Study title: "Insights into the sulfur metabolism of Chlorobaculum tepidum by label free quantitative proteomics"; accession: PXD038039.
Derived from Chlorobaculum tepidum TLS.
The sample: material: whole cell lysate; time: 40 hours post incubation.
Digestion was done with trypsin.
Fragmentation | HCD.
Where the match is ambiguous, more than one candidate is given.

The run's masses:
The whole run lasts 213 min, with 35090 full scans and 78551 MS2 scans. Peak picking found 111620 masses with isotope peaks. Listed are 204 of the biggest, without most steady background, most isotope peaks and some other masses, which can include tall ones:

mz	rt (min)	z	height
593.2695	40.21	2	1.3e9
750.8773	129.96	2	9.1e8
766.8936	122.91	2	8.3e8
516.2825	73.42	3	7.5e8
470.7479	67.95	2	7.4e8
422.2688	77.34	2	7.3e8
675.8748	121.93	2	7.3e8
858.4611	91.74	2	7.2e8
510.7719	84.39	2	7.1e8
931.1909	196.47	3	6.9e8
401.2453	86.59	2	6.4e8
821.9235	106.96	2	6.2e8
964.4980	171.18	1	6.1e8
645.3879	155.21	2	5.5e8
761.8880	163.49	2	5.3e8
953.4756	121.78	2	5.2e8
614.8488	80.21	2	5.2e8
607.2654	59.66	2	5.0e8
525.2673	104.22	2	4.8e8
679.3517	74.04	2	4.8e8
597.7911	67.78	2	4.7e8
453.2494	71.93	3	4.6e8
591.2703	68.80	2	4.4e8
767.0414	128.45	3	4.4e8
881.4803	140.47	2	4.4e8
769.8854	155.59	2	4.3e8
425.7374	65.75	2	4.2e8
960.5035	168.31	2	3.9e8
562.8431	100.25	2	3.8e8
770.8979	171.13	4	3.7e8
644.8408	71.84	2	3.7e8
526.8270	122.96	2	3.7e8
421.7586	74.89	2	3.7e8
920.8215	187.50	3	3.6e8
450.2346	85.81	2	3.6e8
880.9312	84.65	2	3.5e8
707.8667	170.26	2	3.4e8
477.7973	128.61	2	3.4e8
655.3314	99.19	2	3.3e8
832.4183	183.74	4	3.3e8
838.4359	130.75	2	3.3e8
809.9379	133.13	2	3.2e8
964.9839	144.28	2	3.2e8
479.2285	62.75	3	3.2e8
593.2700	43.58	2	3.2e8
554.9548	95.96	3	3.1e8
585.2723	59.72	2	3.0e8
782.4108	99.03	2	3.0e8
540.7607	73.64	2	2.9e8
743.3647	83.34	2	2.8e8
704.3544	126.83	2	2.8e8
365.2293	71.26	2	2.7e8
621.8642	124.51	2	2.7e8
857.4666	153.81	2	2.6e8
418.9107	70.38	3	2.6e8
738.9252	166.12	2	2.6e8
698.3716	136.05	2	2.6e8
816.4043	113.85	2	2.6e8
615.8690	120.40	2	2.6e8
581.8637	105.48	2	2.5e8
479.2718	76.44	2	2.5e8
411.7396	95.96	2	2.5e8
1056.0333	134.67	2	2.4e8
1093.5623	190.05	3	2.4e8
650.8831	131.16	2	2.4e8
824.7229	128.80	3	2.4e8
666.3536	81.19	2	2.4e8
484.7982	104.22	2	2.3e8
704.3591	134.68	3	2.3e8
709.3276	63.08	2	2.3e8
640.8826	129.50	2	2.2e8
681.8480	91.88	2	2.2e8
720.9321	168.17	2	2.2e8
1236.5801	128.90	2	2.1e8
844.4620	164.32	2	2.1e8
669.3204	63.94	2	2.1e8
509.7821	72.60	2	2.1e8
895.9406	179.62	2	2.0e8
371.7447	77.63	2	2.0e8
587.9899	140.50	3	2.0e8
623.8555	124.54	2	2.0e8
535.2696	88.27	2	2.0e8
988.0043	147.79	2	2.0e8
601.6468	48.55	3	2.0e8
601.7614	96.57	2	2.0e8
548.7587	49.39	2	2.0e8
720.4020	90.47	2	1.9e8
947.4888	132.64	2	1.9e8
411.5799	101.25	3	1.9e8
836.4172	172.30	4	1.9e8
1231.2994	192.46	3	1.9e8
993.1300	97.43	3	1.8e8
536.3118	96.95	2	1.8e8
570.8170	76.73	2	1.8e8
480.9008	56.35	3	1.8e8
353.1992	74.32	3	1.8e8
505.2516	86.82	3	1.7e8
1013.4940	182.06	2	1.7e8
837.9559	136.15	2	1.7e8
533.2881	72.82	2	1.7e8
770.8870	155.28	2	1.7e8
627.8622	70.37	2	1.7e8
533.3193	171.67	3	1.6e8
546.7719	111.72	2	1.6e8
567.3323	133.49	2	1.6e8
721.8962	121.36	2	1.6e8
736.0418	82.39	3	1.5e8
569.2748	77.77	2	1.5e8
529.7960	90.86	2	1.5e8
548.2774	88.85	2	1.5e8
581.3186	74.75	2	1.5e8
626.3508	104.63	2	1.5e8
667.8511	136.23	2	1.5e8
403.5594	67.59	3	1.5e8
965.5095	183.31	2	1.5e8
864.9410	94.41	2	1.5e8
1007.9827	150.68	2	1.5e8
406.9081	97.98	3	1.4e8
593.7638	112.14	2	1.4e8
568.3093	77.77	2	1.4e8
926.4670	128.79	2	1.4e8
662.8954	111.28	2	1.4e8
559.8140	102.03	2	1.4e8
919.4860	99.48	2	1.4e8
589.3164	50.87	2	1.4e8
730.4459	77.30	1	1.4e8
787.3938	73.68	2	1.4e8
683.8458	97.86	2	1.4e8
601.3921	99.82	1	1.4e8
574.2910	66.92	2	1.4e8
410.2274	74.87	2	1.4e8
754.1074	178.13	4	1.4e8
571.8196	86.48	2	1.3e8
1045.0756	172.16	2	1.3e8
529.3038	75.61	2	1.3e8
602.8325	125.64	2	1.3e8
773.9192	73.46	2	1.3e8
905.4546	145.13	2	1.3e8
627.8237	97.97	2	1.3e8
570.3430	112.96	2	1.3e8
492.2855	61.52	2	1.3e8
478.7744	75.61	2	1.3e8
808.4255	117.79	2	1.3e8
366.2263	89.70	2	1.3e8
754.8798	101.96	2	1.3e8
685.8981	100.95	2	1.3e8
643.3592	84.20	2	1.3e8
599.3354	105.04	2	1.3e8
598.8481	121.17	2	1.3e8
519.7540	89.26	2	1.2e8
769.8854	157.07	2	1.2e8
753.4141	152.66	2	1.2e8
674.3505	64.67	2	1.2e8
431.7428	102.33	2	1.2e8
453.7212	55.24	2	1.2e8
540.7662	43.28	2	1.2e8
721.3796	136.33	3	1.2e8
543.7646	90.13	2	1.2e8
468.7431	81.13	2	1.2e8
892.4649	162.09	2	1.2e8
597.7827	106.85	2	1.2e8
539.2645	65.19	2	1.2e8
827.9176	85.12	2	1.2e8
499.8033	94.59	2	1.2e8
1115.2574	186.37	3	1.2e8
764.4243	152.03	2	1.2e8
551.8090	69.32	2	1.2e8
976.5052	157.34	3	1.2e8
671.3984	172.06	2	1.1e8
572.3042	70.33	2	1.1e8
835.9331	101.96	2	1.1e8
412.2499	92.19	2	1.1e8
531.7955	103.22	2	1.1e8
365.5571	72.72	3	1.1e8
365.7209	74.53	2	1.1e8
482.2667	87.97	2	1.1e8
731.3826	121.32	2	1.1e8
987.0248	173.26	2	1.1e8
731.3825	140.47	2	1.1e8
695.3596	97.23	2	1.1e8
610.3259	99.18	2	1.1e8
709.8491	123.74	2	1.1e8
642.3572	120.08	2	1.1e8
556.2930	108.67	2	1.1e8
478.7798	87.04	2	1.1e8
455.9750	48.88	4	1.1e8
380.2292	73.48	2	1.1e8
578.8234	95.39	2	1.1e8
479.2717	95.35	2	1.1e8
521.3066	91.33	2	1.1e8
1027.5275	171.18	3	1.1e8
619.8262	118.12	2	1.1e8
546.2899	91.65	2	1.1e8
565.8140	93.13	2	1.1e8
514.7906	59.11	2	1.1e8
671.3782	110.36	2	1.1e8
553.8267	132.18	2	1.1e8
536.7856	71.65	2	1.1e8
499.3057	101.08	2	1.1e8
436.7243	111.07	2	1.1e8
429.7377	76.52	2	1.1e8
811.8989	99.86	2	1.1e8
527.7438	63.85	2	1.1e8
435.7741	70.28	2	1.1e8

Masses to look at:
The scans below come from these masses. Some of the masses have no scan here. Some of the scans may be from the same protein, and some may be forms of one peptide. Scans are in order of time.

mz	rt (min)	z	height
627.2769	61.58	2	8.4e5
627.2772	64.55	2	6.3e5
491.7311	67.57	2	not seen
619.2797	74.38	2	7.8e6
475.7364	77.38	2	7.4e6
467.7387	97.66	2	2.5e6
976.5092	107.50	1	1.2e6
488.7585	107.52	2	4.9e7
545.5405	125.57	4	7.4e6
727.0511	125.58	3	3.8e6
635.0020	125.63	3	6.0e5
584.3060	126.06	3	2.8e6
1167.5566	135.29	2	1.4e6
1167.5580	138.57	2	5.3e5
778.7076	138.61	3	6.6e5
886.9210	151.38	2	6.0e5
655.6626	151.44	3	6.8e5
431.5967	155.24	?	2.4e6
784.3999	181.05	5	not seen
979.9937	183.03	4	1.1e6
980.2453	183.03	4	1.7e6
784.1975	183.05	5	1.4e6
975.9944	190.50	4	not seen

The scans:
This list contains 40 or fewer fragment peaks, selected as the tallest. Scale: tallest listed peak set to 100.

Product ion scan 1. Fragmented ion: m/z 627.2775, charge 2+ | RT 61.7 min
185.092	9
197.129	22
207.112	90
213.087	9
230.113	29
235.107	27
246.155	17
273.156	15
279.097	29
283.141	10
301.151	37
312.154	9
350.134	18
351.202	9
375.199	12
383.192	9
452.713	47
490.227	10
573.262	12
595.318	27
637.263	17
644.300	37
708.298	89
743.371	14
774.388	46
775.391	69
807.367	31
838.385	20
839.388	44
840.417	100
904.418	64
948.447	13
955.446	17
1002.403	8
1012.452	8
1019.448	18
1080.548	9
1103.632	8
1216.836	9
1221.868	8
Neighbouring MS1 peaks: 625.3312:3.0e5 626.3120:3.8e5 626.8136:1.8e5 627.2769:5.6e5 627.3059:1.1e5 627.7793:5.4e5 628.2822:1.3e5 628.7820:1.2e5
ID: AYDPVAM[Oxidation]DEAR (confidence 99%)
Assigned peaks:
  246.155 y2+
  375.199 y3+
  490.227 y4+
  637.263 y5+
  708.298 y6+
  807.367 y7+
  904.418 y8+
  452.713 y8++
  1019.448 y9+
  235.107 b2+
  350.134 b3+
  573.262 y5-CH4SO+
  644.300 y6-CH4SO+
  743.371 y7-CH4SO+
  840.417 y8-CH4SO+
  955.446 y9-CH4SO+
  207.112 a2+
  185.092 int. DP-CO
  197.129 int. PV
  213.087 int. DP
  279.097 int. YD
  312.154 int. DPV
  383.192 int. DPVA

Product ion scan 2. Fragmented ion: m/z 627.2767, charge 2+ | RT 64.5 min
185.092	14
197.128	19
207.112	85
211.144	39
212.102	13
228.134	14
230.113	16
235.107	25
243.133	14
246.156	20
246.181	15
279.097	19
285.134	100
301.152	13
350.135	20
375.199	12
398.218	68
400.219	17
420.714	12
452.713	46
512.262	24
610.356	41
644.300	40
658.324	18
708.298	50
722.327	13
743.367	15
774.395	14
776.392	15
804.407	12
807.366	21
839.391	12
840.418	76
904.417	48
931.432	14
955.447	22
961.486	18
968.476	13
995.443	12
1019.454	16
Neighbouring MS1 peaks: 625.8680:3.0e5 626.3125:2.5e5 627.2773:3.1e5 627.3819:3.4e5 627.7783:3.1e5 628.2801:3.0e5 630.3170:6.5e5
Same precursor as scan 1, but 3 min later. Recurring here: that scan's b3+, y2+, y3+, y6+, y7+, y8+, y8++ and y9+.
ID: AYDPVAM[Oxidation]DEAR (confidence 99%)
Assigned peaks:
  246.156 y2+
  375.199 y3+
  708.298 y6+
  807.366 y7+
  904.417 y8+
  452.713 y8++
  1019.454 y9+
  235.107 b2+
  350.135 b3+
  644.300 y6-CH4SO+
  743.367 y7-CH4SO+
  840.418 y8-CH4SO+
  420.714 y8-CH4SO++
  955.447 y9-CH4SO+
  207.112 a2+

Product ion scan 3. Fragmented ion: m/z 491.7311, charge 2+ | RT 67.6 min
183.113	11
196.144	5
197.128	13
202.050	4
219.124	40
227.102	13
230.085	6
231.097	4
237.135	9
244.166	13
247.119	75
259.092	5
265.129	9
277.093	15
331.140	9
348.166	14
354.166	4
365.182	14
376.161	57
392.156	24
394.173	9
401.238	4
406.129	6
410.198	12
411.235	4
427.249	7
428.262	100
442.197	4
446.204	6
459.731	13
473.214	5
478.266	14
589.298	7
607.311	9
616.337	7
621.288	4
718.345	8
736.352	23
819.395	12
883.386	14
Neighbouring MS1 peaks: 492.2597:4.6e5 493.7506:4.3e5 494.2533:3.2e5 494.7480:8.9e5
ID: VM[Oxidation]EELW[Dioxidation]K (confidence 90%)
Assigned peaks:
  365.182 y2+
  478.266 y3+
  607.311 y4+
  736.352 y5+
  883.386 y6+
  442.197 y6++
  589.298 y4-H2O+
  718.345 y5-H2O+
  410.198 y6-CH4SO++
  183.113 b2-CH4SO+
  459.731 parent-CH4SO++

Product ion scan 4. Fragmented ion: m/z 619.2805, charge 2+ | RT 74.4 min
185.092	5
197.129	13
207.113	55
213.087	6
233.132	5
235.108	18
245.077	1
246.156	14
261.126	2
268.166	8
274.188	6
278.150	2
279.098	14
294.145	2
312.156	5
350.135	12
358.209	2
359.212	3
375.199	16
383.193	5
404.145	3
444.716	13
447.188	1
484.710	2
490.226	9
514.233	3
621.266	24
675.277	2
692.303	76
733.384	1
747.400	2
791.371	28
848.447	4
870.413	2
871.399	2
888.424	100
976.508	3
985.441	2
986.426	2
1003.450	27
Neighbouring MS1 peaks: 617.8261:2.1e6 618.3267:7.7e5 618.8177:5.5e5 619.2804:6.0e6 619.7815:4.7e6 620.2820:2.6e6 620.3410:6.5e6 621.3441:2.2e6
Against scan 2, this peptide measures about 15.99 Da lighter. Shared peaks include that scan's b2+, b3+, y2+ and y3+. Shifted by that mass, divided by the ion's charge: scan 2's y6+ to 692.303, y7+ to 791.371, y8+ to 888.424, y8++ to 444.716, y9+ to 1003.450.
ID: AYDPVAMDEAR (confidence 99%)
Assigned peaks:
  246.156 y2+
  375.199 y3+
  490.226 y4+
  621.266 y5+
  692.303 y6+
  791.371 y7+
  888.424 y8+
  444.716 y8++
  1003.450 y9+
  235.108 b2+
  350.135 b3+
  447.188 b4+
  675.277 y6-NH3+
  870.413 y8-H2O+
  871.399 y8-NH3+
  985.441 y9-H2O+
  986.426 y9-NH3+
  207.113 a2+
  185.092 int. DP-CO
  197.129 int. PV
  213.087 int. DP
  245.077 int. DE
  268.166 int. PVA
  279.098 int. YD
  312.156 int. DPV
  383.193 int. DPVA
  514.233 int. PVAMD

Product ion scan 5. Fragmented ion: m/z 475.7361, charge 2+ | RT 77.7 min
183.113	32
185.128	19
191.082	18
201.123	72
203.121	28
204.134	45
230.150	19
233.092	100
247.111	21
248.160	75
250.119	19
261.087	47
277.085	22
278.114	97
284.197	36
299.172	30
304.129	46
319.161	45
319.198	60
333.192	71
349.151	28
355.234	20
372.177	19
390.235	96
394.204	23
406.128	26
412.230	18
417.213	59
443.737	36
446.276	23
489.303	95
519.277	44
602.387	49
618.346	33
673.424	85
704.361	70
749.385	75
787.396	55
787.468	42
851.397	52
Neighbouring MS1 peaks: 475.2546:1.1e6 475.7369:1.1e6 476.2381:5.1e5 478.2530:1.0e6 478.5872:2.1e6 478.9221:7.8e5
Against scan 3, the neutral mass is about 31.99 Da lighter. Shifted by that mass: that scan's y2+ to 333.192, y3+ to 446.276, y5+ to 704.361, y6+ to 851.397.
ID: VM[Oxidation]EELWK (confidence 90%)
Assigned peaks:
  333.192 y2+
  446.276 y3+
  704.361 y5+
  851.397 y6+
  247.111 b2+
  787.396 y6-CH4SO+
  183.113 b2-CH4SO+
  443.737 parent-CH4SO++
Further peaks fit a co-eluting peptide: TVMVSIDGK, charge 2, m/z 475.25; its peaks: b2+ 201.123, y2+ 204.134, y3+ 319.161, y5+ 519.277, y6+ 618.346, y7+ 749.385

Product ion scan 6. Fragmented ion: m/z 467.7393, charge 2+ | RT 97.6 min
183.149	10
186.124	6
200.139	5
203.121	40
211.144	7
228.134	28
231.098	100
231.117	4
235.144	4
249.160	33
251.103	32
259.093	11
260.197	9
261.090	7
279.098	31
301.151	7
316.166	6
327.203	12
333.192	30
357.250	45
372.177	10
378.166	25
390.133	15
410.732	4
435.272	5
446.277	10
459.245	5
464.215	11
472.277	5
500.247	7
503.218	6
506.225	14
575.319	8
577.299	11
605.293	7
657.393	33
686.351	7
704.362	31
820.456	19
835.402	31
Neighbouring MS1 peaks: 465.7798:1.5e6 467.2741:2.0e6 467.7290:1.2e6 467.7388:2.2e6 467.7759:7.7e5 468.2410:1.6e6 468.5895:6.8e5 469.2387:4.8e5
Compared with scan 5, the neutral mass is about 15.99 Da lighter. Shared peaks include scan 5's y2+, y3+ and y5+. Shifted by that mass: scan 5's b2+ to 231.117, y6+ to 835.402.
ID: VMEELWK (confidence 99%)
Assigned peaks:
  333.192 y2+
  446.277 y3+
  575.319 y4+
  704.362 y5+
  835.402 y6+
  231.117 b2+
  316.166 y2-NH3+
  686.351 y5-H2O+
  203.121 a2+
  372.177 int. EEL
  390.133 int. MEE
  503.218 int. MEEL

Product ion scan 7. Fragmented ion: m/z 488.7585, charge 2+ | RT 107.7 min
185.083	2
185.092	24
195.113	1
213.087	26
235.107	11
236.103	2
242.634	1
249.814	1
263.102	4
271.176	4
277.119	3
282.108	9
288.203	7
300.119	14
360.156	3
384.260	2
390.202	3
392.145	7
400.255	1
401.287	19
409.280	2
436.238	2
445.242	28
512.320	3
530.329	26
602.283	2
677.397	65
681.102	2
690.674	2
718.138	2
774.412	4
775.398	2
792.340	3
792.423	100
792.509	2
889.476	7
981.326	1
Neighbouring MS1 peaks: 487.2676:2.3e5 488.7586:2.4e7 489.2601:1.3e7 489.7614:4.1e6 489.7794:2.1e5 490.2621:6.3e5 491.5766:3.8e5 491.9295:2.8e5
ID: SPDFELIR (confidence 99%)
Assigned peaks:
  288.203 y2+
  401.287 y3+
  530.329 y4+
  677.397 y5+
  792.423 y6+
  889.476 y7+
  445.242 y7++
  185.092 b2+
  300.119 b3+
  271.176 y2-NH3+
  384.260 y3-NH3+
  512.320 y4-H2O+
  774.412 y6-H2O+
  775.398 y6-NH3+
  436.238 y7-H2O++
  282.108 b3-H2O+
  213.087 int. PD
  235.107 int. DF-CO
  263.102 int. DF
  277.119 int. FE
  360.156 int. PDF
  390.202 int. FEL
  392.145 int. DFE
  602.283 int. PDFEL

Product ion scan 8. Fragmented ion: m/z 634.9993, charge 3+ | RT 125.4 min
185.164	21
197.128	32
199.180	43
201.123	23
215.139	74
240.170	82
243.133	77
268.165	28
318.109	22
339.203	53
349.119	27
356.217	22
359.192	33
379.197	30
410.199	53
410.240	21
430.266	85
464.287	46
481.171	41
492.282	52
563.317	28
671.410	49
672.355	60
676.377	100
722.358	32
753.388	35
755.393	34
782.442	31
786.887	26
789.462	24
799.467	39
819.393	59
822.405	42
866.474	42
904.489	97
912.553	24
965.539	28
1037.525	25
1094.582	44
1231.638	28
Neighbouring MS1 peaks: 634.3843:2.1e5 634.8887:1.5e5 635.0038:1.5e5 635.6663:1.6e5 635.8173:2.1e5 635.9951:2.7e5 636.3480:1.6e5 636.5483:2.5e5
ID: GDRPDLVLVEHPDEALK (confidence 99%)
Assigned peaks:
  672.355 y6+
  1037.525 y9+
  753.388 b7+
  866.474 b8+
  965.539 b9+
  1094.582 b10+
  1231.638 b11+
  722.358 b13++
  786.887 b14++
  822.405 b15++

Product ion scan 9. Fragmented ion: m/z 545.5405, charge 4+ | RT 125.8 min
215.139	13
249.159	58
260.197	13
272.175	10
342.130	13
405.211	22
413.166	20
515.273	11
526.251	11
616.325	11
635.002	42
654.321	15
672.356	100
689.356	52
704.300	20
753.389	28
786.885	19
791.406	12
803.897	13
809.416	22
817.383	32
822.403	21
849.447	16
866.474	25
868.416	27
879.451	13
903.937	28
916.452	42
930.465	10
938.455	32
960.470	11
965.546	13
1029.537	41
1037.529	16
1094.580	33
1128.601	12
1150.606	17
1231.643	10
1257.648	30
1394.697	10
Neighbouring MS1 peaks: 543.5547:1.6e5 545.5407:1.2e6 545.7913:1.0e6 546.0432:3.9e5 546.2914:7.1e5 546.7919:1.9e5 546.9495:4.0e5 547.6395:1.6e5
Against scan 8, this peptide measures about 276.16 Da heavier. Recurring here: scan 8's y6+ and y9+. Shifted by that mass, divided by the ion's charge: scan 8's b7+ to 1029.537 (b9+ here), b15++ to 960.470 (b17++ here).
ID: IYGDRPDLVLVEHPDEALK (confidence 99%)
Assigned peaks:
  260.197 y2+
  672.356 y6+
  809.416 y7+
  405.211 y7++
  938.455 y8+
  1037.529 y9+
  1150.606 y10+
  635.002 y17+++
  689.356 y18+++
  817.383 b7+
  930.465 b8+
  1029.537 b9+
  515.273 b9++
  960.470 b17++
  791.406 y7-H2O+
  916.452 b16-NH3++
  249.159 a2+
  342.130 int. PDE
  413.166 int. PDEA
  526.251 int. PDEAL

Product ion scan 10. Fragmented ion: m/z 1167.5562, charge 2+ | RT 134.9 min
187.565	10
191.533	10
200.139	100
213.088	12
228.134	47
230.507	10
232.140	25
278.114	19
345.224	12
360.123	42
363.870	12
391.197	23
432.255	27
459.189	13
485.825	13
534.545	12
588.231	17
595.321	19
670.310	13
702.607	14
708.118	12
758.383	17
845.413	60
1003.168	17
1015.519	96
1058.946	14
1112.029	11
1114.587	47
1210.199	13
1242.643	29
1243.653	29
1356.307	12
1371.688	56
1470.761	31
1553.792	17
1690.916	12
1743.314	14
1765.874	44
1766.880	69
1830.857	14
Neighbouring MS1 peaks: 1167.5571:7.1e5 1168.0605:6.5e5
ID: NIYNPDM[Oxidation]VEQVGISYYSIGR (confidence 99%)
Assigned peaks:
  232.140 y2+
  345.224 y3+
  432.255 y4+
  595.321 y5+
  758.383 y6+
  845.413 y7+
  1015.519 y9+
  1114.587 y10+
  1242.643 y11+
  1371.688 y12+
  1470.761 y13+
  228.134 b2+
  391.197 b3+
  1553.792 y14-CH4SO+
  1765.874 y16-CH4SO+
  200.139 a2+
  213.088 int. PD
  278.114 int. YN
  360.123 int. PDM[Oxidation]
  459.189 int. PDM[Oxidation]V
  588.231 int. PDM[Oxidation]VE
  1243.653 y11+ isotope
  1766.880 y16-CH4SO+ isotope

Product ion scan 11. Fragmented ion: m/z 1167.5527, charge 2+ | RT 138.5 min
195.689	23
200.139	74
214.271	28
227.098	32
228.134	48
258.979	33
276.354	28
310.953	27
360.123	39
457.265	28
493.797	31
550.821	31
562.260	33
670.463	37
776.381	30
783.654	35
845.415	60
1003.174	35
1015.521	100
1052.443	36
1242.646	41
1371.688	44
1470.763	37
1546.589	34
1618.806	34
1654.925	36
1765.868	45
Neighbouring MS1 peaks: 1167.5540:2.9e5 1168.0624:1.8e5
The same precursor as scan 10, but 4 min later. Recurring here: that scan's b2+, y7+, y9+, y11+, y12+ and y13+.
ID: NIYNPDM[Oxidation]VEQVGISYYSIGR (confidence 90%)
Assigned peaks:
  845.415 y7+
  1015.521 y9+
  1242.646 y11+
  1371.688 y12+
  1470.763 y13+
  228.134 b2+
  1765.868 y16-CH4SO+
  200.139 a2+
  360.123 int. PDM[Oxidation]

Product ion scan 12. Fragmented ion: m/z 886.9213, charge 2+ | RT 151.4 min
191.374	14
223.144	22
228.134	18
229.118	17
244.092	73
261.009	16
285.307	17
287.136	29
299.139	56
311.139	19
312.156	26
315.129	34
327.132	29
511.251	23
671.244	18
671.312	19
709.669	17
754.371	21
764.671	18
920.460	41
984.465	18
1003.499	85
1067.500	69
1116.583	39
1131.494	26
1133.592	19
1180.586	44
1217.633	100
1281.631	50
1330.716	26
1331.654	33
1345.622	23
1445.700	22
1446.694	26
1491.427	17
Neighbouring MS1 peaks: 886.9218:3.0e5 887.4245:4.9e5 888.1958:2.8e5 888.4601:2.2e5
ID: GADALTIM[Oxidation]TEWM[Oxidation]VFR (confidence 90%)
Assigned peaks:
  754.371 y5+
  984.465 y7+
  1131.494 y8+
  1345.622 y10+
  244.092 b3+
  315.129 b4+
  920.460 y7-CH4SO+
  1067.500 y8-CH4SO+
  1180.586 y9-CH4SO+
  1281.631 y10-CH4SO+
  511.251 b6-H2O+
  287.136 a4+

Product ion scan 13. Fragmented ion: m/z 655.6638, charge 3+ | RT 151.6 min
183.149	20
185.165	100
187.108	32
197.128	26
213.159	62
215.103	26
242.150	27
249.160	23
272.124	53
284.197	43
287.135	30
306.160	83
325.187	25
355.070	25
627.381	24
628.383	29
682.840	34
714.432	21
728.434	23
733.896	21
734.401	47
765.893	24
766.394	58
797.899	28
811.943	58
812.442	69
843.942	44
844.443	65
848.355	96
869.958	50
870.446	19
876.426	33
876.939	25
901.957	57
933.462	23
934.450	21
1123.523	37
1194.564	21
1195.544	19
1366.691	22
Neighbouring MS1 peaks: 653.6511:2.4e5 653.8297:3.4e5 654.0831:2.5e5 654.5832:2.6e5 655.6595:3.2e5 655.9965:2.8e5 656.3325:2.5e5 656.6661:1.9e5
ID: VIAMWGLAFKPNTDDMR (confidence 99%)
Assigned peaks:
  306.160 y2+
  848.355 y7+
  1123.523 y9+
  1194.564 y10+
  682.840 y12++
  933.462 y16++
  213.159 b2+
  284.197 b3+
  185.165 a2+
  242.150 int. GLA

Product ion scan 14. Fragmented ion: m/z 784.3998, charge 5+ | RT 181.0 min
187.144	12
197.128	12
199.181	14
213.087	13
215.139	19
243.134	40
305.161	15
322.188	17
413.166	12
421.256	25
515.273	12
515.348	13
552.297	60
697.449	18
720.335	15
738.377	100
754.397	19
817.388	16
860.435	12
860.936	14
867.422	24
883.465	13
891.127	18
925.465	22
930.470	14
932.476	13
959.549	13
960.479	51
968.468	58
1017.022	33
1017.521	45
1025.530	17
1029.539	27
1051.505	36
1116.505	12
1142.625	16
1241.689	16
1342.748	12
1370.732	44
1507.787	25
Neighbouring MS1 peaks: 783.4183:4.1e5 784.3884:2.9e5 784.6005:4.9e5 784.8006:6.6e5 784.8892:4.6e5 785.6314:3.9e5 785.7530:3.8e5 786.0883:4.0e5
ID: IYGDRPDLVLVEHPDEALKGADALTIM[Oxidation]TEWMVFR as its M+1 isotope (confidence 90%)
Assigned peaks:
  322.188 y2+
  421.256 y3+
  552.297 y4+
  738.377 y5+
  867.422 y6+
  968.468 y7+
  817.388 b7+
  930.470 b8+
  1029.539 b9+
  515.273 b9++
  1142.625 b10+
  1241.689 b11+
  1370.732 b12+
  1507.787 b13+
  754.397 b13++
  860.435 b15++
  960.479 b17++
  1017.022 b18++
  1017.521 b28+++
  305.161 y2-NH3+
  1051.505 y8-CH4SO+
  187.144 int. LT-CO
  197.128 int. LT-H2O
  213.087 int. PD
  215.139 int. LT
  413.166 int. PDEA
  860.936 b15++ isotope

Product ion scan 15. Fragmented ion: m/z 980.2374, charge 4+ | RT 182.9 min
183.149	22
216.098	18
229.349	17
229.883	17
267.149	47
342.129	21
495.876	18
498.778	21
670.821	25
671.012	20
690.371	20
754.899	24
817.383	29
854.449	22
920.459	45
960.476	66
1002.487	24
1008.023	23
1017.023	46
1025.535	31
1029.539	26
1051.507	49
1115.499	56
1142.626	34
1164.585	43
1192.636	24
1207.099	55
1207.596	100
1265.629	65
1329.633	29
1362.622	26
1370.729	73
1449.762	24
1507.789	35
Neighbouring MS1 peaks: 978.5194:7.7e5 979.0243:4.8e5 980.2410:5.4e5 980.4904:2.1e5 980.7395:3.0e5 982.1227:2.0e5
ID: IYGDRPDLVLVEHPDEALKGADALTIMTEWM[Oxidation]VFR as its M+1 isotope (confidence 45%); else IYGDRPDLVLVEHPDEALKGADALTIM[Oxidation]TEWMVFR as its M+1 isotope (confidence 40%); else IYGDRPDLVLVEHPDEALKGADALTIMTEW[Oxidation]MVFR as its M+1 isotope (confidence 5%)
Too few site-determining ions to place the modification firmly.
Assigned peaks (first sequence):
  1115.499 y8+
  1329.633 y10+
  817.383 b7+
  1029.539 b9+
  1142.626 b10+
  1370.729 b12+
  1507.789 b13+
  960.476 b17++
  1017.023 b18++
  690.371 y5-CH4SO+
  920.459 y7-CH4SO+
  1051.507 y8-CH4SO+
  1164.585 y9-CH4SO+
  1265.629 y10-CH4SO+
  1449.762 y12-CH4SO+
  1008.023 b18-H2O++
  342.129 int. PDE

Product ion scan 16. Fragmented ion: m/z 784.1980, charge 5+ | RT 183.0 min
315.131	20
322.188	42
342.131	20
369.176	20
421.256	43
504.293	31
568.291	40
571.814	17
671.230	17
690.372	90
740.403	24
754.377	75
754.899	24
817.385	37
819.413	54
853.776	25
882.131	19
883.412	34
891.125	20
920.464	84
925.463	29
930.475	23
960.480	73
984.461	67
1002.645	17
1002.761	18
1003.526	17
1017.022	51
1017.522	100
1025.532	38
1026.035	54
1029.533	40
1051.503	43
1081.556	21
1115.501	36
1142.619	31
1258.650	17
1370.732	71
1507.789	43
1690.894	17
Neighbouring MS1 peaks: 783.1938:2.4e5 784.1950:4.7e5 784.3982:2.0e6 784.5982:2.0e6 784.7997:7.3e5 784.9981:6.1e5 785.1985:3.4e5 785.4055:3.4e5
Compared with scan 9, the neutral mass is about 1737.82 Da heavier. Shared peaks include that scan's b7+, b8+, b9+ and b17++.
ID: IYGDRPDLVLVEHPDEALKGADALTIMTEWM[Oxidation]VFR (confidence 90%)
Assigned peaks:
  322.188 y2+
  421.256 y3+
  568.291 y4+
  754.377 y5+
  883.412 y6+
  984.461 y7+
  1115.501 y8+
  817.385 b7+
  930.475 b8+
  1029.533 b9+
  1142.619 b10+
  571.814 b10++
  1370.732 b12+
  1507.789 b13+
  960.480 b17++
  1017.022 b18++
  504.293 y4-CH4SO+
  690.372 y5-CH4SO+
  369.176 y5-NH3++
  819.413 y6-CH4SO+
  920.464 y7-CH4SO+
  1051.503 y8-CH4SO+
  1026.035 y18-H2O++
  315.131 int. GADA
  342.131 int. PDE
  1017.522 b18++ isotope

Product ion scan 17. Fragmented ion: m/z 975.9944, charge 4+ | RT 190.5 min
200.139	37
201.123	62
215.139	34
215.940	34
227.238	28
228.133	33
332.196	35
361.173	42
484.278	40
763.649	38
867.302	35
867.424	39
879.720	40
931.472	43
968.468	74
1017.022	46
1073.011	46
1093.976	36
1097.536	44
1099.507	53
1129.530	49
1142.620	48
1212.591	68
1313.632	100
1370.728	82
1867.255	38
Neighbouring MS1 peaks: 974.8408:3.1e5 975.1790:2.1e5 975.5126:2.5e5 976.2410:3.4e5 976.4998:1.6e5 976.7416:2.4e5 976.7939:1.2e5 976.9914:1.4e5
Relative to scan 16, this peptide measures about 16.01 Da lighter. The peaks in common include that scan's b10+, b12+ and b18++. Moved by the same mass: that scan's y6+ to 867.424, y7+ to 968.468, y8+ to 1099.507.
ID: IYGDRPDLVLVEHPDEALKGADALTIMTEWMVFR (confidence 60%)
Assigned peaks:
  867.424 y6+
  968.468 y7+
  1099.507 y8+
  1212.591 y9+
  1313.632 y10+
  1142.620 b10+
  1370.728 b12+
  1017.022 b18++
  215.139 int. LT

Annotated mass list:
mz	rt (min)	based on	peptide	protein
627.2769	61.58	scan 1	AYDPVAM[Oxidation]DEAR	UDP-glucose 6-dehydrogenase (Q8KD77)
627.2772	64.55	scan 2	AYDPVAM[Oxidation]DEAR	UDP-glucose 6-dehydrogenase (Q8KD77)
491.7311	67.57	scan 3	VM[Oxidation]EELW[Dioxidation]K	UDP-glucose 6-dehydrogenase (Q8KD77)
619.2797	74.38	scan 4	AYDPVAMDEAR	UDP-glucose 6-dehydrogenase (Q8KD77)
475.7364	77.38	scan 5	VM[Oxidation]EELWK	UDP-glucose 6-dehydrogenase (Q8KD77)
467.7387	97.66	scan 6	VMEELWK	UDP-glucose 6-dehydrogenase (Q8KD77)
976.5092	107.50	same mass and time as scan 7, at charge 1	SPDFELIR	UDP-glucose 6-dehydrogenase (Q8KD77)
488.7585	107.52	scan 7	SPDFELIR	UDP-glucose 6-dehydrogenase (Q8KD77)
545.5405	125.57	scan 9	IYGDRPDLVLVEHPDEALK	UDP-glucose 6-dehydrogenase (Q8KD77)
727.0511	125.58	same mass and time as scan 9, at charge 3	IYGDRPDLVLVEHPDEALK	UDP-glucose 6-dehydrogenase (Q8KD77)
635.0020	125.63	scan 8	GDRPDLVLVEHPDEALK	UDP-glucose 6-dehydrogenase (Q8KD77)
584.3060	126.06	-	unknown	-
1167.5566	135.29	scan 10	NIYNPDM[Oxidation]VEQVGISYYSIGR	UDP-glucose 6-dehydrogenase (Q8KD77)
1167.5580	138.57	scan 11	NIYNPDM[Oxidation]VEQVGISYYSIGR	UDP-glucose 6-dehydrogenase (Q8KD77)
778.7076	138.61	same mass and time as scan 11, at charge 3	NIYNPDM[Oxidation]VEQVGISYYSIGR	UDP-glucose 6-dehydrogenase (Q8KD77)
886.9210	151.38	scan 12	GADALTIM[Oxidation]TEWM[Oxidation]VFR	UDP-glucose 6-dehydrogenase (Q8KD77)
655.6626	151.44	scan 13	VIAMWGLAFKPNTDDMR	UDP-glucose 6-dehydrogenase (Q8KD77)
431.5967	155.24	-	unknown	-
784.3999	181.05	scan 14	IYGDRPDLVLVEHPDEALKGADALTIM[Oxidation]TEWMVFR as its M+1 isotope	UDP-glucose 6-dehydrogenase (Q8KD77)
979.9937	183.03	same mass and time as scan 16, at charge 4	IYGDRPDLVLVEHPDEALKGADALTIMTEWM[Oxidation]VFR	UDP-glucose 6-dehydrogenase (Q8KD77)
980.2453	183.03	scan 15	IYGDRPDLVLVEHPDEALKGADALTIMTEWM[Oxidation]VFR as its M+1 isotope (site uncertain)	UDP-glucose 6-dehydrogenase (Q8KD77)
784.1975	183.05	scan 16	IYGDRPDLVLVEHPDEALKGADALTIMTEWM[Oxidation]VFR	UDP-glucose 6-dehydrogenase (Q8KD77)
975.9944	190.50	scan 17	IYGDRPDLVLVEHPDEALKGADALTIMTEWMVFR (uncertain)	UDP-glucose 6-dehydrogenase (Q8KD77), if the peptide is right

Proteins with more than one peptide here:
- Scans 1, 2, 3, 4, 5, 6, 7, 8, 9, 10, 11, 12, 13, 14, 15 and 16: 9 peptides of UDP-glucose 6-dehydrogenase (CT1177, Q8KD77). These scans cover residues 318-334, 341-347, 354-364, 366-407 and 420-439 of its 445 residues. Scan 17 may belong here too.